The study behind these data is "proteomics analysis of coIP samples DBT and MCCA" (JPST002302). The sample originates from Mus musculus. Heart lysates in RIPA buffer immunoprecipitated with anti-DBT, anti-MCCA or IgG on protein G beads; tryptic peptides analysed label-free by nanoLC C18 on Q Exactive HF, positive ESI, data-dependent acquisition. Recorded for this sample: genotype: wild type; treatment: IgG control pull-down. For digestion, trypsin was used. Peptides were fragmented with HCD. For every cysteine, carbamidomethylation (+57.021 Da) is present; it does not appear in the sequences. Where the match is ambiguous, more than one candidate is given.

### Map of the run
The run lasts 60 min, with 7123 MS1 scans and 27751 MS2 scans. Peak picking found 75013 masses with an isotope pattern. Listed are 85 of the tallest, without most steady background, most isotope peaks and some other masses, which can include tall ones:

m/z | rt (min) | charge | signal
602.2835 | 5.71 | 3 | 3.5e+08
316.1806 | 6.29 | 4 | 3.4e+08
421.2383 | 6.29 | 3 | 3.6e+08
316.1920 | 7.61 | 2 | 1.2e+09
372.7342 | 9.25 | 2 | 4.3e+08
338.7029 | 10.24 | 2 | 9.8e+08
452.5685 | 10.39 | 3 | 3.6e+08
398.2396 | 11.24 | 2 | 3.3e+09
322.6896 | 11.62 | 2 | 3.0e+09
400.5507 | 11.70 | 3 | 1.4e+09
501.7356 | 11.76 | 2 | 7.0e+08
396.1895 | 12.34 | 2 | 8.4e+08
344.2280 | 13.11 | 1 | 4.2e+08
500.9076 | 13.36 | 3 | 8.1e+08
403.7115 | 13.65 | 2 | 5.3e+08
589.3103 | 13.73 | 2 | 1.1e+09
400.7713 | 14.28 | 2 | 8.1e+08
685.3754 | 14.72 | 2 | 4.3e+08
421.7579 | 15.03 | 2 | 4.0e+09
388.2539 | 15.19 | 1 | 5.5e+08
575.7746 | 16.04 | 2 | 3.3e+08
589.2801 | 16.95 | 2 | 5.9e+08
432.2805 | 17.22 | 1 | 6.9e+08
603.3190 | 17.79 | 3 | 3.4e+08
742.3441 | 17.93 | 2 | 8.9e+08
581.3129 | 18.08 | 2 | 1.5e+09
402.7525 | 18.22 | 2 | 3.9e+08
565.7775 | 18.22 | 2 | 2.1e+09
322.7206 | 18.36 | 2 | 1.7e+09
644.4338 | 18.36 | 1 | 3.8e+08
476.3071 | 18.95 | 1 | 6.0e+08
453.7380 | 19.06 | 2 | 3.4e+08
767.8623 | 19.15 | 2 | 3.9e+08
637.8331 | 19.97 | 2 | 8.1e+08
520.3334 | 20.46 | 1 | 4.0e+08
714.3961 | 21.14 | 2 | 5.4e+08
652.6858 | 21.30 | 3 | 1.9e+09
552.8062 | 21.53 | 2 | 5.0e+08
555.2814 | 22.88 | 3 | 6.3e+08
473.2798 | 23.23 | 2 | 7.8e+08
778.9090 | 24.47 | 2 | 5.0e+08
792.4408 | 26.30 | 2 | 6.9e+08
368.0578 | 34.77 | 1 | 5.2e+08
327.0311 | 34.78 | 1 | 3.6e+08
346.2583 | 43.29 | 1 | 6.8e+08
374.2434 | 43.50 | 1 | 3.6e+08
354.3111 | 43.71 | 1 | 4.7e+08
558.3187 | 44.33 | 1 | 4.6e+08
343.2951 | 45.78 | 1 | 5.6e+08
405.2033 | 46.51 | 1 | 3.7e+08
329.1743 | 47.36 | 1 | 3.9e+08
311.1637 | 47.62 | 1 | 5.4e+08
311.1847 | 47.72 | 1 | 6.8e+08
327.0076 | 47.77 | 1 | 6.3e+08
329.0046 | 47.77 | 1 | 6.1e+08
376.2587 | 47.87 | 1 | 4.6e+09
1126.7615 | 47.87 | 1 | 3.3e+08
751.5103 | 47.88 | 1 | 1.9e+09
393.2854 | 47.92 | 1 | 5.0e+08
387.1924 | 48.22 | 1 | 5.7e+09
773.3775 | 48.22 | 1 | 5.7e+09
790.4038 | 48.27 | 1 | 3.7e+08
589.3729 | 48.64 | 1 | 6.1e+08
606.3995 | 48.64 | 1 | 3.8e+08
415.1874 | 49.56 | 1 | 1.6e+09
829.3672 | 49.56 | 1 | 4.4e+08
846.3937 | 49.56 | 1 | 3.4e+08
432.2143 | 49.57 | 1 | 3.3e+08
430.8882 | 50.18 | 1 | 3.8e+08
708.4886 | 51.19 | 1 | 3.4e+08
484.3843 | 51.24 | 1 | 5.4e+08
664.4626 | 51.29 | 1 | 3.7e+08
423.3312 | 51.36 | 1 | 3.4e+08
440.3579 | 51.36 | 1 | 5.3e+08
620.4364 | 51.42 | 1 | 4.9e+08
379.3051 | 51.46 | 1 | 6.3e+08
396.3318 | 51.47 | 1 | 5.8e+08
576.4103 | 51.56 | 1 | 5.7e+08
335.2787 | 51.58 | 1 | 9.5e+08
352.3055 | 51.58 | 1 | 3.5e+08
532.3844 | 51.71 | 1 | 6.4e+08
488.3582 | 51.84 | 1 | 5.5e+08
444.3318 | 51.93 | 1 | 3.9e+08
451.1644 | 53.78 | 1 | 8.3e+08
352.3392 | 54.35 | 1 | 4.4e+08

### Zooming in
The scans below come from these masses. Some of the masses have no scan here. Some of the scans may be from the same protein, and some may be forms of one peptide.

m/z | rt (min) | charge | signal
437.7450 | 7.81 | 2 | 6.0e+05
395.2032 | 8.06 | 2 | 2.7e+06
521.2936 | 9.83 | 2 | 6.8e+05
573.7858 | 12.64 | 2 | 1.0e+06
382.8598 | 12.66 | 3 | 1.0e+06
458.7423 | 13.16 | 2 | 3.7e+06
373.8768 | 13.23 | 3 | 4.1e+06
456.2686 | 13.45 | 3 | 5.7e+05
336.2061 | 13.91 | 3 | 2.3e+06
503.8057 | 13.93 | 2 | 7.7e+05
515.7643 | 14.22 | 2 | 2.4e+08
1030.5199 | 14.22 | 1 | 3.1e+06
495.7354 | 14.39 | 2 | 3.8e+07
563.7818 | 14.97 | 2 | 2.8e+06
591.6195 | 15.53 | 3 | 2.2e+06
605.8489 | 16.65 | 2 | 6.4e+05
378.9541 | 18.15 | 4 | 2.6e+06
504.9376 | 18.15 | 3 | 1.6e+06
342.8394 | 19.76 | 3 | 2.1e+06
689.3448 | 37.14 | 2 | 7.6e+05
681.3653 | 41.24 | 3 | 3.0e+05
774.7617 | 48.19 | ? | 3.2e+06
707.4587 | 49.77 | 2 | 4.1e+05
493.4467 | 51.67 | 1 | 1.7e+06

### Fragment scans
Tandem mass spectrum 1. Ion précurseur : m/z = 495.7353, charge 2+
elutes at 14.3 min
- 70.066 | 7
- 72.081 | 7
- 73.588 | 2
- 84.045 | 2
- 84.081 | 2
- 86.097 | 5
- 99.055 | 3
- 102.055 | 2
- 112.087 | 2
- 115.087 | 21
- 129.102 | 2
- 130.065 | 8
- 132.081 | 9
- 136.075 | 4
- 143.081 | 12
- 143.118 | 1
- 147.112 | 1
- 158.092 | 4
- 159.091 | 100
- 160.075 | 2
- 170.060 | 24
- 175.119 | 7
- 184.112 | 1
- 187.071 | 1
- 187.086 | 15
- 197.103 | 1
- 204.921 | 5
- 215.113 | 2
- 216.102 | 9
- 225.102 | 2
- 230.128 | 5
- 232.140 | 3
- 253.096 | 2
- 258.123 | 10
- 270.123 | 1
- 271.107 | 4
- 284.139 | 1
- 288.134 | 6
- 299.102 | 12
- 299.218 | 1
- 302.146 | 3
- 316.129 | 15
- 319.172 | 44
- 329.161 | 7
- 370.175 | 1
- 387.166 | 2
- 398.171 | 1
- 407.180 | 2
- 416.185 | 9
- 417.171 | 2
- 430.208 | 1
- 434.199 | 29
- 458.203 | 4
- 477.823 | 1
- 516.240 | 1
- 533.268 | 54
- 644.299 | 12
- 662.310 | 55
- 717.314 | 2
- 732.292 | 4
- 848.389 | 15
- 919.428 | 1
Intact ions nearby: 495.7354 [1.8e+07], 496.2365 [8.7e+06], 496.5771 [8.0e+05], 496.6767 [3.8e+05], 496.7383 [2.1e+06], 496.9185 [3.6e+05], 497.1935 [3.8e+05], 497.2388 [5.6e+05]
Peak annotations:
mz,ion
175.119,y1 +R
232.140,y2 +G
319.172,y3 +S
434.199,y4 +D
533.268,y5 +V
662.310,y6 +E
848.389,y7 +W
919.428,y8 +A
143.081,b2 +AA
329.161,b3 +W
458.203,b4 +E
158.092,y1-NH3
215.113,y2-NH3
302.146,y3-NH3
416.185,y4-H2O
417.171,y4-NH3
516.240,y5-NH3
644.299,y6-H2O
115.087,a2
430.208,a4
230.128,int. AW-CO
258.123,int. AW
288.134,int. WE-CO
316.129,int. WE
387.166,int. AWE
72.081,imm V
84.045,imm E-H2O
102.055,imm E
112.087,imm R-NH3
159.091,imm W
Suggested sequence: AAWEVDSGR
Probability correct: 99%
Alternatives: none close

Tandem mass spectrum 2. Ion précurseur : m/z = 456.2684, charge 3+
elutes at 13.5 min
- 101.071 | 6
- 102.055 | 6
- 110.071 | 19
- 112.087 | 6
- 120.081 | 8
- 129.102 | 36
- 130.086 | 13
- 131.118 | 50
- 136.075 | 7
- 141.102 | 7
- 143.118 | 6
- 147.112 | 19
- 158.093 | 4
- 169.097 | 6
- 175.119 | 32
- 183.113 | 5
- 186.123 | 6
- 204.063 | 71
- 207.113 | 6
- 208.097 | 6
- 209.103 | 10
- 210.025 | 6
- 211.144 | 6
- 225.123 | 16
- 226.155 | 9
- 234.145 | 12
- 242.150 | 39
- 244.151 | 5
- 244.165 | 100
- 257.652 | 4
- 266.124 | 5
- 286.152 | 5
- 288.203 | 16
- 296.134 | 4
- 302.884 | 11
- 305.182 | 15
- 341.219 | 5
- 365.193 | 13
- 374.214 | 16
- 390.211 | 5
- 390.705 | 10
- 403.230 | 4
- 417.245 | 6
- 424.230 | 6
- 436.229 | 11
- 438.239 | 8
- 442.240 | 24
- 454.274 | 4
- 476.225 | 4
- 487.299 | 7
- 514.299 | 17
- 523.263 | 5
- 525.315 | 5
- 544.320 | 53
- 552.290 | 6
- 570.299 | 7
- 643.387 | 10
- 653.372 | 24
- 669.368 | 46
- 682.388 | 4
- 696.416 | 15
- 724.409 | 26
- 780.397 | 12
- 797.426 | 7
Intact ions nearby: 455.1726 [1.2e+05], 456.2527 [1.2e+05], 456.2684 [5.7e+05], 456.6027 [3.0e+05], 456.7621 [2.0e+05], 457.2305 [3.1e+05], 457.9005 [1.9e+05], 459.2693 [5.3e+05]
Peak annotations:
mz,ion
175.119,y1 +R
374.214,y3 +AQ
487.299,y4 +L
244.151,y4(2+)
544.320,y5 +G
643.387,y6 +V
454.274,b4
525.315,b5 +A
653.372,b7 +AG
724.409,b8 +A
158.093,y1-NH3
286.152,y2-NH3
696.416,a8
242.150,int. VAA
341.219,int. AVGL
101.071,imm Q
112.087,imm R-NH3
Suggested sequence: RPTVAAGAVGLAQR
Probability correct: 99%
Alternatives: none close

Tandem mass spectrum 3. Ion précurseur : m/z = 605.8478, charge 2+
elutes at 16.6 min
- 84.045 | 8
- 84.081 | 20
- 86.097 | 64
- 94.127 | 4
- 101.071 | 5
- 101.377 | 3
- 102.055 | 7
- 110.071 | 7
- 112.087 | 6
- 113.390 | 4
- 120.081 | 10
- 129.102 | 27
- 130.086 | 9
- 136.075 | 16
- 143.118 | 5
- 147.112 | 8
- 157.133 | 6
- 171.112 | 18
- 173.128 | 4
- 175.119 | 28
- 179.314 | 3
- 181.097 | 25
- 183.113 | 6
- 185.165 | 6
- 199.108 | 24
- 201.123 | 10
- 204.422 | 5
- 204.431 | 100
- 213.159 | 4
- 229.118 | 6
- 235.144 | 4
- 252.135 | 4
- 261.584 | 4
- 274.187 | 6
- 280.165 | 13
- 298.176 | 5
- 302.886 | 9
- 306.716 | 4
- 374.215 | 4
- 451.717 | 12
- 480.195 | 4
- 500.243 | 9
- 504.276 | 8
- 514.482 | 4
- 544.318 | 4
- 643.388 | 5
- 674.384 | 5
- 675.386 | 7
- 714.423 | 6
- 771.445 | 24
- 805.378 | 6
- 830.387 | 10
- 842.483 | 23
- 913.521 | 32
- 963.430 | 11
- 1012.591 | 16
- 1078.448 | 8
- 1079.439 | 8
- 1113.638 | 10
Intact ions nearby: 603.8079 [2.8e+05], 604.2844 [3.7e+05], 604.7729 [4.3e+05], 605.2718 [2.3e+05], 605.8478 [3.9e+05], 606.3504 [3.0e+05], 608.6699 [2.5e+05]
Against scan 2, this peptide measures about 156.10 Da lighter. The peaks in common include that scan's y1, y3, y5 and y6. Shifted by that mass: scan 2's b4 to 298.176 (b3 here).
Peak annotations:
mz,ion
175.119,y1 +R
374.215,y3 +AQ
544.318,y5 +GL
643.388,y6 +V
714.423,y7 +A
771.445,y8 +G
842.483,y9 +A
913.521,y10 +A
1012.591,y11 +V
1113.638,y12 +T
199.108,b2 +PT
298.176,b3 +V
181.097,b2-H2O
280.165,b3-H2O
171.112,a2
173.128,int. TV-CO
183.113,int. TV-H2O
201.123,int. TV
84.045,imm Q-NH3
86.097,imm L/I
101.071,imm Q
112.087,imm R-NH3
Suggested sequence: PTVAAGAVGLAQR
Probability correct: 99%
Alternatives: none close

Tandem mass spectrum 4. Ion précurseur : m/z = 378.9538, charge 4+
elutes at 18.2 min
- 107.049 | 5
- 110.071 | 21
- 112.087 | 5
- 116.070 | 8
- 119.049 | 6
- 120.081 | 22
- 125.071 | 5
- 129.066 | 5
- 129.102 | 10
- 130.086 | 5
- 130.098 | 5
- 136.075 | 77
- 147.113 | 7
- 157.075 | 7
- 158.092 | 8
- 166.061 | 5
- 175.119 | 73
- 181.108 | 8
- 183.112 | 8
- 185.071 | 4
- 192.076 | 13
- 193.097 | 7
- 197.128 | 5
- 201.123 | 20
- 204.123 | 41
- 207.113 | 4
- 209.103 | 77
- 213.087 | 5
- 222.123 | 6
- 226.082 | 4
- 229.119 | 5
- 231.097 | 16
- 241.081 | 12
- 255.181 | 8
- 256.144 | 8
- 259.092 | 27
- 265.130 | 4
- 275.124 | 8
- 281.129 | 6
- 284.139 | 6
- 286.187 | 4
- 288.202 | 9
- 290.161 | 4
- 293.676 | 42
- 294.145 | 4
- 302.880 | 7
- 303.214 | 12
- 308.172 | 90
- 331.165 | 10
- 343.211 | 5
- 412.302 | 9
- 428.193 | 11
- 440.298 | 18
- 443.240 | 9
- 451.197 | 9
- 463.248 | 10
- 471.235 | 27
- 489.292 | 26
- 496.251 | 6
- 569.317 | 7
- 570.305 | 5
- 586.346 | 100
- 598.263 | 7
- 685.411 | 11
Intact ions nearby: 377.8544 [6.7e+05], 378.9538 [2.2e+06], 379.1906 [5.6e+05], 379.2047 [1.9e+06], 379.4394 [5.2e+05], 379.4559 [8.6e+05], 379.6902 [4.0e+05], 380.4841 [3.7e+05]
Peak annotations:
mz,ion
175.119,y1 +R
303.214,y2 +K
489.292,y3 +W
586.346,y4 +P
293.676,y4(2+)
685.411,y5 +V
343.211,y5(2+)
209.103,b2 +AH
308.172,b3 +V
471.235,b4 +Y
570.305,b5 +V
158.092,y1-NH3
286.187,y2-NH3
569.317,y4-NH3
463.248,y7-H2O(2+)
290.161,b3-H2O
181.108,a2
443.240,a4
197.128,int. VP
201.123,int. VE-CO
229.119,int. VE
231.097,int. EE-CO
241.081,int. EE-H2O
256.144,int. PW-CO
259.092,int. EE
284.139,int. PW
110.071,imm H
112.087,imm R-NH3
136.075,imm Y
Suggested sequence: AHVYVEEVPWKR
Probability correct: 99%
Alternatives: none close

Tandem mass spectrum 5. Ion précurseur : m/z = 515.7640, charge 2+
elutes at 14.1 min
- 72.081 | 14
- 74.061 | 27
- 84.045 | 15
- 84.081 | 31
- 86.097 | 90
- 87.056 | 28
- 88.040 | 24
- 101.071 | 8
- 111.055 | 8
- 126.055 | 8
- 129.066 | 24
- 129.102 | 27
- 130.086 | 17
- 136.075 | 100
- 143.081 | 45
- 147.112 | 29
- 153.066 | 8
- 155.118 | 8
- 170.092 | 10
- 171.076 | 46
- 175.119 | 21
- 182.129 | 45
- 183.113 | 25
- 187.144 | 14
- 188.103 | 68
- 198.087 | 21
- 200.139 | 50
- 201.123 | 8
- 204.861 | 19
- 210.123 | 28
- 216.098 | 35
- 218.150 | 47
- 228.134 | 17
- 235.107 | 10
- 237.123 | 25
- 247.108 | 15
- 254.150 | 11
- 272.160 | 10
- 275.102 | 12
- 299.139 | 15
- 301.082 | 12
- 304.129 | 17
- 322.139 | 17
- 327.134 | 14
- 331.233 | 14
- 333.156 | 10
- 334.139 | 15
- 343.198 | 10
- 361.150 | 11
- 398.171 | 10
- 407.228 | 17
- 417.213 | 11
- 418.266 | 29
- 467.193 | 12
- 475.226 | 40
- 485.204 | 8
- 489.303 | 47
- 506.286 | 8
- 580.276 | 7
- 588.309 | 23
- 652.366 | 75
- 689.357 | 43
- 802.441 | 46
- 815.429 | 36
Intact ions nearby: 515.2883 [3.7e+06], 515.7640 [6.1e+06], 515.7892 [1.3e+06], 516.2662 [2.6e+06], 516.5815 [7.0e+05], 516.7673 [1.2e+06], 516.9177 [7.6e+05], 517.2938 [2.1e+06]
Peak annotations:
mz,ion
147.112,y1 +K
218.150,y2 +A
331.233,y3 +I
418.266,y4 +S
489.303,y5 +A
652.366,y6 +Y
815.429,y7 +Y
216.098,b2 +NT
129.102,y1-H2O
130.086,y1-NH3
200.139,y2-H2O
201.123,y2-NH3
198.087,b2-H2O
361.150,b3-H2O
87.056,a1
188.103,a2
235.107,int. YA
254.150,int. ASI-H2O
272.160,int. ASI
299.139,int. YY-CO
304.129,int. YAS-H2O
322.139,int. YAS
327.134,int. YY
343.198,int. ASIA
398.171,int. YYA
485.204,int. YYAS
74.061,imm T
84.081,imm K-NH3
86.097,imm L/I
136.075,imm Y
Suggested sequence: NTYYASIAK
Probability correct: 99%
Alternatives: none close

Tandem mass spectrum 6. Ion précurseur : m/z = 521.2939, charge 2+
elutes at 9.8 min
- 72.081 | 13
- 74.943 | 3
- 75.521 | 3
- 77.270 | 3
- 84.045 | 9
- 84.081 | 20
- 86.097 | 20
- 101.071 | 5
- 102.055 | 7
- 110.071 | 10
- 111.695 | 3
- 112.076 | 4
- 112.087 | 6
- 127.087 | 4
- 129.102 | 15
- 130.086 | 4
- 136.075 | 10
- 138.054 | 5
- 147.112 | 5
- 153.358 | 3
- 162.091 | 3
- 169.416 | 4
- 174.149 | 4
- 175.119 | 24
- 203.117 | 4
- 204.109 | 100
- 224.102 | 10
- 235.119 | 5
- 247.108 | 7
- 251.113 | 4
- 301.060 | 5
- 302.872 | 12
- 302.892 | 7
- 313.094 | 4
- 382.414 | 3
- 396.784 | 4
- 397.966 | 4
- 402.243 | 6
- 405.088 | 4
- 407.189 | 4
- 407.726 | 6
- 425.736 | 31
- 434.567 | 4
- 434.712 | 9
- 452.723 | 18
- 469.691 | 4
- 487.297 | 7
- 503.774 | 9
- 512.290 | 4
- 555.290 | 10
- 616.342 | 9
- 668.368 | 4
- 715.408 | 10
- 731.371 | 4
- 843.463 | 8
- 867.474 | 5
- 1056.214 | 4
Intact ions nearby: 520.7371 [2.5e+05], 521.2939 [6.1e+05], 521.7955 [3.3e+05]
Peak annotations:
mz,ion
175.119,y1 +R
487.297,y4 +IAQ
616.342,y5 +E
715.408,y6 +V
843.463,y7 +Q
555.290,b4
668.368,b5 +I
867.474,b7 +AQ
512.290,p-H2O(2+)
72.081,imm V
84.045,imm E-H2O
86.097,imm L/I
101.071,imm Q
102.055,imm E
112.087,imm R-NH3
Suggested sequence: (ac)-RQVEIAQR
Probability correct: 85%
Alternatives: none close

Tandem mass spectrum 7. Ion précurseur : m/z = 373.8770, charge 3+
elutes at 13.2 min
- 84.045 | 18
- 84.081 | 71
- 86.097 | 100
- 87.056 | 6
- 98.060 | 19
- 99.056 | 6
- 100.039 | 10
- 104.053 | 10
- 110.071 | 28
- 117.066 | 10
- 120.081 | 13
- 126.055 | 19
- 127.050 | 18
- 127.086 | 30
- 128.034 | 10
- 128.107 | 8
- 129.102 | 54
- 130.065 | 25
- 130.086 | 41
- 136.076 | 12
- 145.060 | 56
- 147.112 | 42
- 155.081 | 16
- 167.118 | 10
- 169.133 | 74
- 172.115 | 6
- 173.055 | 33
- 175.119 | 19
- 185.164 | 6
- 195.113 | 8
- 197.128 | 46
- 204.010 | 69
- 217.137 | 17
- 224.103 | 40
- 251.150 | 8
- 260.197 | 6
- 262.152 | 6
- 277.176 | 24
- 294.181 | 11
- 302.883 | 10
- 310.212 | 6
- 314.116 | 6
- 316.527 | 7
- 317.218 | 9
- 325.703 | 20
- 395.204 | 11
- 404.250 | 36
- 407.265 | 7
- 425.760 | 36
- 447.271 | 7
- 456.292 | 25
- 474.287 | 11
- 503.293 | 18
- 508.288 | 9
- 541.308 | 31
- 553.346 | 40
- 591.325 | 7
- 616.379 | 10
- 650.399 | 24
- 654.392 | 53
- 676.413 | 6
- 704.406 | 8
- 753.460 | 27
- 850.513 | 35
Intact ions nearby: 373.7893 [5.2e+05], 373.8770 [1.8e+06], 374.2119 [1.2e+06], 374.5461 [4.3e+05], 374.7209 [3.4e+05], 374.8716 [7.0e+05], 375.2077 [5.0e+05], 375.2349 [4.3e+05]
Peak annotations:
mz,ion
147.112,y1 +K
260.197,y2 +I
317.218,y3 +G
404.250,y4 +S
541.308,y5 +H
654.392,y6 +I
753.460,y7 +V
850.513,y8 +P
425.760,y8(2+)
474.287,y9(2+) +P
316.527,y9(3+)
173.055,b2 +N(deam)G
129.102,y1-H2O
130.086,y1-NH3
262.152,y5-H2O(2+)
145.060,a2
294.181,int. PPV
310.212,int. PVI
395.204,int. IHSG
407.265,int. PPVI
447.271,int. PVIH
591.325,int. PVIHSG
84.081,imm K-NH3
86.097,imm L/I
110.071,imm H
Suggested sequence: N(deam)GPPVIHSGIK
Probability correct: 80%
Alternatives: none close

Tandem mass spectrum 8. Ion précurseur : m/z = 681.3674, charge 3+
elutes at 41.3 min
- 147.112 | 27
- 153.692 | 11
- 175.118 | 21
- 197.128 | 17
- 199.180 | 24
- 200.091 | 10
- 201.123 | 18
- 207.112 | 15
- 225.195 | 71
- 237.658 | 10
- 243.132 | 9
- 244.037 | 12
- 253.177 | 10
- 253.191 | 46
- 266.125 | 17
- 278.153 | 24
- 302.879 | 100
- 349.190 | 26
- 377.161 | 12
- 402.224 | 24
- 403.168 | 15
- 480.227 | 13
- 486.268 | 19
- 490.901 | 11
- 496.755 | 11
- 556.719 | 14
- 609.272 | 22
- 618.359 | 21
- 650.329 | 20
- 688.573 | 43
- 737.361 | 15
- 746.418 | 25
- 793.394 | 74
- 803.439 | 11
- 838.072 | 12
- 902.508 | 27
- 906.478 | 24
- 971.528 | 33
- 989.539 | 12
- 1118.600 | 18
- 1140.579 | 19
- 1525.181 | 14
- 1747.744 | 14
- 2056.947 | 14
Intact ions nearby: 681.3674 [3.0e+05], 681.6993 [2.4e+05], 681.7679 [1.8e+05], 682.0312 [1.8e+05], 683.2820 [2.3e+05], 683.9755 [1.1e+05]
Peak annotations:
mz,ion
147.112,y1 +K
278.153,y2 +M
349.190,y3 +A
480.227,y4 +M
609.272,y5 +E
793.394,y7 +LA
906.478,y8 +L
1140.579,y10 +SF
253.191,b2 +(+26)-LL
618.359,b5 +VEH
746.418,b6 +Q
803.439,b7 +G
402.224,b7(2+)
902.508,b8 +V
989.539,b9 +S
971.528,b9-H2O
486.268,b9-H2O(2+)
1118.600,b10-H2O
225.195,a2
266.125,int. HQ
Suggested sequence: (+26)-LLVEHQGVSFLLAEMAMK
Probability correct: 85%
Alternatives: none close

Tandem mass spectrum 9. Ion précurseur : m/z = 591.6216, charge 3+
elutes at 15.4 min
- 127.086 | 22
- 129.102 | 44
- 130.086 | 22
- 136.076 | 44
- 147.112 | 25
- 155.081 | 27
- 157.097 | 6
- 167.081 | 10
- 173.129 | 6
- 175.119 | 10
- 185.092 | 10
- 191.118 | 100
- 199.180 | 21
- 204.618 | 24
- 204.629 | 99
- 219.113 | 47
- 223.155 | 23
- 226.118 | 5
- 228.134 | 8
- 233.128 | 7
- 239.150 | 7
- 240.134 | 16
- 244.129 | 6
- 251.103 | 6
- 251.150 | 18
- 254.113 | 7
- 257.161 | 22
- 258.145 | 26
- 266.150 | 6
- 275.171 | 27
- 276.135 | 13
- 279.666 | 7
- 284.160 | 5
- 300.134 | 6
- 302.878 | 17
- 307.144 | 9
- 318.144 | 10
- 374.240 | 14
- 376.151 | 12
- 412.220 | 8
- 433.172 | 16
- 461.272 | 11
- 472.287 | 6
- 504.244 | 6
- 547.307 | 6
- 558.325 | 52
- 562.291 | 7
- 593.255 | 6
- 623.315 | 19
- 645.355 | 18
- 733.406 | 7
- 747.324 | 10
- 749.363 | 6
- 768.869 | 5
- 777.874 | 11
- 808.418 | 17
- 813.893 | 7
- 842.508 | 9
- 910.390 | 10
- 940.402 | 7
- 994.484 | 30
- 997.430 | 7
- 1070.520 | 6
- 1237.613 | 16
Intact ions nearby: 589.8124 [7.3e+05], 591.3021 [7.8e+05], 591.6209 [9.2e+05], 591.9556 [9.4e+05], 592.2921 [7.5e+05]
Peak annotations:
mz,ion
147.112,y1 +K
275.171,y2 +Q
374.240,y3 +V
461.272,y4 +S
558.325,y5 +P
279.666,y5(2+)
645.355,y6 +S
808.418,y7 +Y
994.484,y9 +GE
1237.613,y11 +DK
749.363,y13(2+) +PY
777.874,y14(2+) +G
219.113,b2 +FA
276.135,b3 +G
129.102,y1-H2O
130.086,y1-NH3
257.161,y2-H2O
258.145,y2-NH3
768.869,y14-H2O(2+)
191.118,a2
127.086,int. GP-CO
155.081,int. GP
157.097,int. SP-CO
167.081,int. SP-H2O
185.092,int. SP
226.118,int. AGP
228.134,int. VQ
244.129,int. DK
251.103,int. YS
266.150,int. PSV-H2O
284.160,int. PSV
318.144,int. GPY
376.151,int. PYD
412.220,int. PSVQ
433.172,int. GPYD
504.244,int. PYDK
136.076,imm Y
Suggested sequence: FAGPYDKGEYSPSVQK
Probability correct: 99%
Alternatives: none close

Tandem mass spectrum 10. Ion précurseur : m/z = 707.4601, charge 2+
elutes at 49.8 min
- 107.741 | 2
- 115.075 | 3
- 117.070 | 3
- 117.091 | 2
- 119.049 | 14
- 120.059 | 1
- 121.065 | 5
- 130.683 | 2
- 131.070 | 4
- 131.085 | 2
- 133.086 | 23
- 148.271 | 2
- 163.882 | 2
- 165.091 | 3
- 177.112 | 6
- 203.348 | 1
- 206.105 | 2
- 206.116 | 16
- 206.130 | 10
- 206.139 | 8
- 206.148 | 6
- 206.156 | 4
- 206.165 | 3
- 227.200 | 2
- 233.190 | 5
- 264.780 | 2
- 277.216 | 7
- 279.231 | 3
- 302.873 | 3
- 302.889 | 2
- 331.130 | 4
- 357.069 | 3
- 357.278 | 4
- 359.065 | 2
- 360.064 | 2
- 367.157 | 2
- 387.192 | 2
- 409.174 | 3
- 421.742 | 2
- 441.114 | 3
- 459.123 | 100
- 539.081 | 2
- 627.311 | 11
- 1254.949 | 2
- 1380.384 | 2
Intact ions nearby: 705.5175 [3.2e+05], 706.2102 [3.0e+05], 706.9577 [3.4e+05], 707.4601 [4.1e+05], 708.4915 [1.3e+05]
Peak annotations: none made
Suggested sequence: no peptide assigned

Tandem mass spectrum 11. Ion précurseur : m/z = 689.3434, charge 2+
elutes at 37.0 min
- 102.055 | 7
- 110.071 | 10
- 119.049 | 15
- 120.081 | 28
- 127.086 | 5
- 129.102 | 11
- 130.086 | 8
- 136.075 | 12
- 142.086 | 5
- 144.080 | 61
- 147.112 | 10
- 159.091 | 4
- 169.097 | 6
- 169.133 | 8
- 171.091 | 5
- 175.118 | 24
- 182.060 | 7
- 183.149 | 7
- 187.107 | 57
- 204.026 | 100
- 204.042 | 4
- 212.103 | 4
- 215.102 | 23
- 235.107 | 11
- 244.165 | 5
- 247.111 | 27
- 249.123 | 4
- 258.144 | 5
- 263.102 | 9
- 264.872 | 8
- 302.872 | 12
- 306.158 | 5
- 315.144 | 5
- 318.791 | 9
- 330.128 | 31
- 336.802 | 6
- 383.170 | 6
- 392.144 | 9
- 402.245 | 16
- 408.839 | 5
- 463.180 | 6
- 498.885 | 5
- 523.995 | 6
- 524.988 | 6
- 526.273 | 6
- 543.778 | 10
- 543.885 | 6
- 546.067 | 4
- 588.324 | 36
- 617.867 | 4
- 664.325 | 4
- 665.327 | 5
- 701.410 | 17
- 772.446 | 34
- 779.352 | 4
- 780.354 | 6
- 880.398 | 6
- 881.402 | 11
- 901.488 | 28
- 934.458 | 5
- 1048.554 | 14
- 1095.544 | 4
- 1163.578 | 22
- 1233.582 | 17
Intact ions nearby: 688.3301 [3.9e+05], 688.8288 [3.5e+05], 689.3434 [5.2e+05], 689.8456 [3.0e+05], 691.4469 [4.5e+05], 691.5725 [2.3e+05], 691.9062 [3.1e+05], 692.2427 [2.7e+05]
Peak annotations:
mz,ion
175.118,y1 +R
402.245,y4 +GAV
588.324,y5 +W
701.410,y6 +I
772.446,y7 +A
901.488,y8 +E
1048.554,y9 +F
1163.578,y10 +D
215.102,b2 +DV
330.128,b3 +D
187.107,a2
315.144,int. WGA
392.144,int. DFE
463.180,int. DFEA
102.055,imm E
120.081,imm F
159.091,imm W
Suggested sequence: DVDFEAIWGAVR
Probability correct: 99%
Alternatives: none close

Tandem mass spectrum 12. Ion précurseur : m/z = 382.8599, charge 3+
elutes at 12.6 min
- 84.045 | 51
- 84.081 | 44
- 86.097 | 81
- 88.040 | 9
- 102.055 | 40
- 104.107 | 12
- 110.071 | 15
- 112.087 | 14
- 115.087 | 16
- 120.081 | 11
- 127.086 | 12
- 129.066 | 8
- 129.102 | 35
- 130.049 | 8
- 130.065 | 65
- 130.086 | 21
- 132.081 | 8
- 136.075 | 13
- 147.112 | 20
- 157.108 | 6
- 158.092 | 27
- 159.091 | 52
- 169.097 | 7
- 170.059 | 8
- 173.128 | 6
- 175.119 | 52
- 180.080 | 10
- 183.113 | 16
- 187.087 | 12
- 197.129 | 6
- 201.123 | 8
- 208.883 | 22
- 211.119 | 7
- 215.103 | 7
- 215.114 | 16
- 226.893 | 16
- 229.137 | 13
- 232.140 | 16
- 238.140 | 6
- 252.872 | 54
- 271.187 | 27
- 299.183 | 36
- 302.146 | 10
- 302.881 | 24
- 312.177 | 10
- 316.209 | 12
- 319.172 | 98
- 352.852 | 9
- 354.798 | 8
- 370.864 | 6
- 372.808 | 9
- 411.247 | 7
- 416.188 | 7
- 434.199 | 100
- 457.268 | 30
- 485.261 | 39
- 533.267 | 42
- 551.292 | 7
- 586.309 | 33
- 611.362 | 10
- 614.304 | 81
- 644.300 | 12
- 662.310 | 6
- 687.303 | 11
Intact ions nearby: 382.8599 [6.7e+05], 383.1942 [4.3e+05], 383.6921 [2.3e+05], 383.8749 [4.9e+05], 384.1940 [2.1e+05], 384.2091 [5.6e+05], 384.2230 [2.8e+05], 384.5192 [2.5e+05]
Relative to scan 1, this peptide measures about 156.10 Da heavier. Shared peaks include scan 1's y1, y2, y3, y4, y5 and y6. Moved by the same mass: scan 1's b2 to 299.183 (b3 here), b3 to 485.261 (b4 here), b4 to 614.304 (b5 here).
Peak annotations:
mz,ion
175.119,y1 +R
232.140,y2 +G
319.172,y3 +S
434.199,y4 +D
533.267,y5 +V
662.310,y6 +E
299.183,b3 +RAA
485.261,b4 +W
614.304,b5 +E
157.108,y1-H2O
158.092,y1-NH3
215.114,y2-NH3
302.146,y3-NH3
416.188,y4-H2O
644.300,y6-H2O
211.119,b2-NH3
271.187,a3
457.268,a4
586.309,a5
215.103,int. VD
84.045,imm E-H2O
88.040,imm D
102.055,imm E
112.087,imm R-NH3
159.091,imm W
Suggested sequence: RAAWEVDSGR
Probability correct: 99%
Alternatives: none close

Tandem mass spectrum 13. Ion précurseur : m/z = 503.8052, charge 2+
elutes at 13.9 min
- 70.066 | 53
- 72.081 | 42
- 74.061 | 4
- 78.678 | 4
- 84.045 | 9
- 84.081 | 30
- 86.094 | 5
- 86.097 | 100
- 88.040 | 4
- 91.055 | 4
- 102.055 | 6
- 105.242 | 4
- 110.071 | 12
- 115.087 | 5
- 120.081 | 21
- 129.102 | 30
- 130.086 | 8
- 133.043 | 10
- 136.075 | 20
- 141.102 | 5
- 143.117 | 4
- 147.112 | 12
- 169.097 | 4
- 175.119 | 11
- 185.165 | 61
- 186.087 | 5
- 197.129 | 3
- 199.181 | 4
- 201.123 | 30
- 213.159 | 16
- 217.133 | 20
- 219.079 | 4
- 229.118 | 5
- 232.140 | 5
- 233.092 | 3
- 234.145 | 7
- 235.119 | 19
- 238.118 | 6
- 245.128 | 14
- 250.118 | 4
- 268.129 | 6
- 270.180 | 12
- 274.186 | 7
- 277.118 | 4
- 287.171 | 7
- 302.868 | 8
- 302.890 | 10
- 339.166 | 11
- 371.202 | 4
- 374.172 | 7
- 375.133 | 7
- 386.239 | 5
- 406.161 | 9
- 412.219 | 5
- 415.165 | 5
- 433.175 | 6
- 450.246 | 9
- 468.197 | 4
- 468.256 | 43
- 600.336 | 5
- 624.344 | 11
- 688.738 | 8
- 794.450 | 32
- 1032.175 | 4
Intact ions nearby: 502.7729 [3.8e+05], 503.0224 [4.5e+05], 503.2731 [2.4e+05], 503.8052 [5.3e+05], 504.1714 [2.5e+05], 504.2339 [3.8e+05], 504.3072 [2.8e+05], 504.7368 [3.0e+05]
Peak annotations:
mz,ion
147.112,y1 +K
234.145,y2 +S
371.202,y3 +H
468.256,y4 +P
624.344,y6 +GV
794.450,y8 +GL
213.159,b2 +VI
270.180,b3 +G
129.102,y1-H2O
130.086,y1-NH3
450.246,y4-H2O
185.165,a2
197.129,int. VP
235.119,int. PH
70.066,imm P
72.081,imm V
84.081,imm K-NH3
86.097,imm L/I
110.071,imm H
Suggested sequence: VIGLGVPHSK
Probability correct: 99%
Alternatives: none close

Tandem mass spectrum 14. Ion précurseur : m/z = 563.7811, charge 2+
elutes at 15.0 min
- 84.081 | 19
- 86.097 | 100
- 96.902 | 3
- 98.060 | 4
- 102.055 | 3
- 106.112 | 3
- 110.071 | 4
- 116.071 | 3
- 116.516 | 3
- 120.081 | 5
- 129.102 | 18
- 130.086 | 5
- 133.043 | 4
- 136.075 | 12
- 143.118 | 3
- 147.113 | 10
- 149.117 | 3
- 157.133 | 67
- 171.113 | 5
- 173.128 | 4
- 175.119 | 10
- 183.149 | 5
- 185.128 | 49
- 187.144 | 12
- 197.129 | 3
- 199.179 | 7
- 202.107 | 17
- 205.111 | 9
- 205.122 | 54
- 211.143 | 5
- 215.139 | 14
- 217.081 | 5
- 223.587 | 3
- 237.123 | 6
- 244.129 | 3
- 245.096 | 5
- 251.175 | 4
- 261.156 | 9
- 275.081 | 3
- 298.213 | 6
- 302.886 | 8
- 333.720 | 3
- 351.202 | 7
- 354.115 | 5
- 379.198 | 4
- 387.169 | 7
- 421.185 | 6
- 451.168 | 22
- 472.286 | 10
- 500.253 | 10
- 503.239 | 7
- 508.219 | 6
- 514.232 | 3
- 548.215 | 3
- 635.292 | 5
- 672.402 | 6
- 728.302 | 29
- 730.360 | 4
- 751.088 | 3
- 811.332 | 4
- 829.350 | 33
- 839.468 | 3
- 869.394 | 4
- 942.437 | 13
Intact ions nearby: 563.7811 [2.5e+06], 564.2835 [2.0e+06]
Peak annotations:
mz,ion
147.113,y1 +K
261.156,y2 +N
421.185,y3 +C
508.219,y4 +S
728.302,y6 +YG
829.350,y7 +T
942.437,y8 +L
185.128,b2 +AL
298.213,b3 +L
129.102,y1-H2O
130.086,y1-NH3
244.129,y2-NH3
548.215,y5-NH3
811.332,y7-H2O
157.133,a2
187.144,int. LT-CO
197.129,int. LT-H2O
215.139,int. LT
275.081,int. CN
84.081,imm K-NH3
86.097,imm L/I
133.043,imm C(cam)
136.075,imm Y
Suggested sequence: ALLTYGSCNK
Probability correct: 99%
Alternatives: none close

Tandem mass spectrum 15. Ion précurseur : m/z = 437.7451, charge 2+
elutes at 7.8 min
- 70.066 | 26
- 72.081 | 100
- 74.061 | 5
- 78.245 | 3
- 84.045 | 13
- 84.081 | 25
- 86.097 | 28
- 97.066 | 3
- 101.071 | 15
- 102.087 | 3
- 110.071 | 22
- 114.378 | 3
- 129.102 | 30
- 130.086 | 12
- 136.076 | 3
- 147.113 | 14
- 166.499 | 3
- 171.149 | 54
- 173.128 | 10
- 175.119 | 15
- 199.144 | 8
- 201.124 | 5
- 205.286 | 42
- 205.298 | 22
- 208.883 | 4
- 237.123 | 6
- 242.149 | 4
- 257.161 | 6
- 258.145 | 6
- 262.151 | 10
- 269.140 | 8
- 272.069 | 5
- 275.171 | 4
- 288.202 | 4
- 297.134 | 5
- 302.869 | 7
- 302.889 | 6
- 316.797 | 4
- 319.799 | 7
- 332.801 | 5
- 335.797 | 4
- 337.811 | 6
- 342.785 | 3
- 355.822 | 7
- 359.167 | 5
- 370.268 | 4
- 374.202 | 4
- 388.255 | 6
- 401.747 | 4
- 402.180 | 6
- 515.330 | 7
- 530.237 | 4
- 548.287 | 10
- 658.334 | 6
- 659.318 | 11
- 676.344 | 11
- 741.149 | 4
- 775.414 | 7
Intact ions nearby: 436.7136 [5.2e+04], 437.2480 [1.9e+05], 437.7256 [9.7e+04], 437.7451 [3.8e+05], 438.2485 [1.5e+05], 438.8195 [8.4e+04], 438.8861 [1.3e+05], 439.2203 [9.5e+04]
Peak annotations:
mz,ion
147.113,y1 +K
275.171,y2 +Q
388.255,y3 +L
548.287,y4 +C
676.344,y5 +Q
775.414,y6 +V
199.144,b2 +VV
129.102,y1-H2O
130.086,y1-NH3
257.161,y2-H2O
258.145,y2-NH3
659.318,y5-NH3
171.149,a2
242.149,int. LQ
402.180,int. QCL
530.237,int. QCLQ
72.081,imm V
84.045,imm Q-NH3
84.081,imm K-NH3
86.097,imm L/I
101.071,imm Q
Suggested sequence: VVQCLQK
Probability correct: 99%
Alternatives: none close

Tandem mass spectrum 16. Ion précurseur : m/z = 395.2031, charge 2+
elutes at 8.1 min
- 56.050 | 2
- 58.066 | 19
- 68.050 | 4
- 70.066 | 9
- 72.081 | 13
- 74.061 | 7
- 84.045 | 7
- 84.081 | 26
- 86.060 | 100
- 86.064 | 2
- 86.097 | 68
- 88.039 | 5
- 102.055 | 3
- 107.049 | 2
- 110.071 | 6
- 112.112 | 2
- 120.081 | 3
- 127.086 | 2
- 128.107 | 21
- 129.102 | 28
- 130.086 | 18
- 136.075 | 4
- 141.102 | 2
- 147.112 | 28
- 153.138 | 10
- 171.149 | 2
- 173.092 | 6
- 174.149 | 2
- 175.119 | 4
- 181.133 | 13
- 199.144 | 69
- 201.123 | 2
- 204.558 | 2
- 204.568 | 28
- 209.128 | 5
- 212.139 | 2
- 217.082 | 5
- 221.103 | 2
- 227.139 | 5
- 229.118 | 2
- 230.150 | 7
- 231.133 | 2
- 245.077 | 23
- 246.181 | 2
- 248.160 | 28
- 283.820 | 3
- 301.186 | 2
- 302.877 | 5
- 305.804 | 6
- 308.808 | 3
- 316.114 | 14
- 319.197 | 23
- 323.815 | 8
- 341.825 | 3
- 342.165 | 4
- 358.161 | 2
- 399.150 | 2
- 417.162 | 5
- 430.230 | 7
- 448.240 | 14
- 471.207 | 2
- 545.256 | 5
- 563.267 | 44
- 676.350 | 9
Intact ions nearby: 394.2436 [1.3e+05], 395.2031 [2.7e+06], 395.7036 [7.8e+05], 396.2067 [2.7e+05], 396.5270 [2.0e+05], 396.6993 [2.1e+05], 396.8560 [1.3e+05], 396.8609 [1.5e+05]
Peak annotations:
mz,ion
147.112,y1 +K
248.160,y2 +T
319.197,y3 +A
448.240,y4 +E
563.267,y5 +D
676.350,y6 +L
227.139,b2 +(ac)-AL
342.165,b3 +D
471.207,b4 +E
129.102,y1-H2O
130.086,y1-NH3
230.150,y2-H2O
231.133,y2-NH3
301.186,y3-H2O
430.230,y4-H2O
545.256,y5-H2O
209.128,b2-H2O
86.060,a1
199.144,a2
173.092,int. AT
201.123,int. LD-CO
217.082,int. DE-CO
229.118,int. LD
245.077,int. DE
316.114,int. DEA
358.161,int. LDE
417.162,int. DEAT
74.061,imm T
84.045,imm E-H2O
84.081,imm K-NH3
86.097,imm L/I
88.039,imm D
102.055,imm E
Suggested sequence: (ac)-ALDEATK
Probability correct: 85%
Alternatives: none close

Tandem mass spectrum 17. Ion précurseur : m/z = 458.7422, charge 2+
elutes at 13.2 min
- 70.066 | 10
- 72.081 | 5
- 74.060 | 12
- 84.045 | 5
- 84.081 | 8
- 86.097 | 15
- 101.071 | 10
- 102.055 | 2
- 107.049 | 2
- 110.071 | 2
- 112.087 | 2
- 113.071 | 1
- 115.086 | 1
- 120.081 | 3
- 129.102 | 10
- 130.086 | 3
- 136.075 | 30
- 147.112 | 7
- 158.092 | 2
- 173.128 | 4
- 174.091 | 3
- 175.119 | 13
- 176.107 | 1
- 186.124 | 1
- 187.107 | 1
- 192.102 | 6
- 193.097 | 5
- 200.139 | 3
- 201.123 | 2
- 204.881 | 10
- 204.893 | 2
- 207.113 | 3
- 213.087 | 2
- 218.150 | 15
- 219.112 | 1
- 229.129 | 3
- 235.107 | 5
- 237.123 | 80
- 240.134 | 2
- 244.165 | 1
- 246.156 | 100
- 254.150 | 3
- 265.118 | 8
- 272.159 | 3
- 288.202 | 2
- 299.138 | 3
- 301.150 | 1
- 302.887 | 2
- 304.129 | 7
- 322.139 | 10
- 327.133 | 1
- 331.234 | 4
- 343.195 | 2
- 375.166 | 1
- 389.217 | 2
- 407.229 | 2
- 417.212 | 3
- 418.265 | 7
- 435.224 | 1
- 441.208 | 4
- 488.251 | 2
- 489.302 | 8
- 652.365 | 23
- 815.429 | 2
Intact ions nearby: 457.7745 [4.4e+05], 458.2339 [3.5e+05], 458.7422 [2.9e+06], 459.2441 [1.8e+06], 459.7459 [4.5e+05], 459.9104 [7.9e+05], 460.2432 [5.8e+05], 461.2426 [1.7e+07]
Against scan 5, this peptide measures about 114.04 Da lighter. Shared peaks include scan 5's y1, y2, y3, y4, y5, y6 and y7.
Peak annotations:
mz,ion
147.112,y1 +K
218.150,y2 +A
331.234,y3 +I
418.265,y4 +S
489.302,y5 +A
652.365,y6 +Y
815.429,y7 +Y
265.118,b2 +TY
129.102,y1-H2O
130.086,y1-NH3
200.139,y2-H2O
201.123,y2-NH3
74.060,a1
237.123,a2
207.113,int. YA-CO
235.107,int. YA
254.150,int. ASI-H2O
272.159,int. ASI
299.138,int. YY-CO
304.129,int. YAS-H2O
322.139,int. YAS
327.133,int. YY
343.195,int. ASIA
435.224,int. YASI
84.081,imm K-NH3
86.097,imm L/I
136.075,imm Y
Suggested sequence: TYYASIAK
Probability correct: 99%
Alternatives: none close

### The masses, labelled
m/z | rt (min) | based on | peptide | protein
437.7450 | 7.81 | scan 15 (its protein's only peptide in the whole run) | VVQCLQK | Afg1l (rests on one peptide)
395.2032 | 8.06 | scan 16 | (ac)-ALDEATK | Acadm
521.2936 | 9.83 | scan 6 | (ac)-RQVEIAQR | Ass1
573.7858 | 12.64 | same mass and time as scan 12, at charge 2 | RAAWEVDSGR | Acadm
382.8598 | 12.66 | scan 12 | RAAWEVDSGR | Acadm
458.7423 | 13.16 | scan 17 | TYYASIAK | Acadm
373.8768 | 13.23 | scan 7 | N(deam)GPPVIHSGIK (uncertain) | Uox, if the peptide is right
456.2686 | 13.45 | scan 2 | RPTVAAGAVGLAQR | Acadm
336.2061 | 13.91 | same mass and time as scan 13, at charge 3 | VIGLGVPHSK | Slc25a46
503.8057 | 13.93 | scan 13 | VIGLGVPHSK | Slc25a46
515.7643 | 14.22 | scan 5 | NTYYASIAK | Acadm
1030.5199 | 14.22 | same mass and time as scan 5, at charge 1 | NTYYASIAK | Acadm
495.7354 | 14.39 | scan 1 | AAWEVDSGR | Acadm
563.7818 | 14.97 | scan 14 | ALLTYGSCNK | Cd5l
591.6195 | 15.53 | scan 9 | FAGPYDKGEYSPSVQK | Uox
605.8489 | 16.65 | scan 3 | PTVAAGAVGLAQR | Acadm
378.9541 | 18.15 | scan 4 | AHVYVEEVPWKR | Uox
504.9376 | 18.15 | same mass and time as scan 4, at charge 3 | AHVYVEEVPWKR | Uox
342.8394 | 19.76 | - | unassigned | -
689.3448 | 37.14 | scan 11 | DVDFEAIWGAVR | Uox
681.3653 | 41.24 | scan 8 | (+26)-LLVEHQGVSFLLAEMAMK | Acadm
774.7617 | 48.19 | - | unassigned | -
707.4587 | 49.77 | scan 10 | unassigned | -
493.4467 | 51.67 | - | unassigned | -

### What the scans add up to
- Scans 1, 2, 3, 5, 8, 12, 16 and 17: 8 peptides of Medium-chain specific acyl-CoA dehydrogenase, mitochondrial (Acadm, P45952). These scans cover residues 281-301, 312-329, 339-348 and 350-358 of its 421 residues.
- Scans 4, 9 and 11: 3 peptides of Uricase (Uox, P25688). These scans cover residues 108-119, 203-214 and 221-236 of its 303 residues. Scan 7 may belong here too.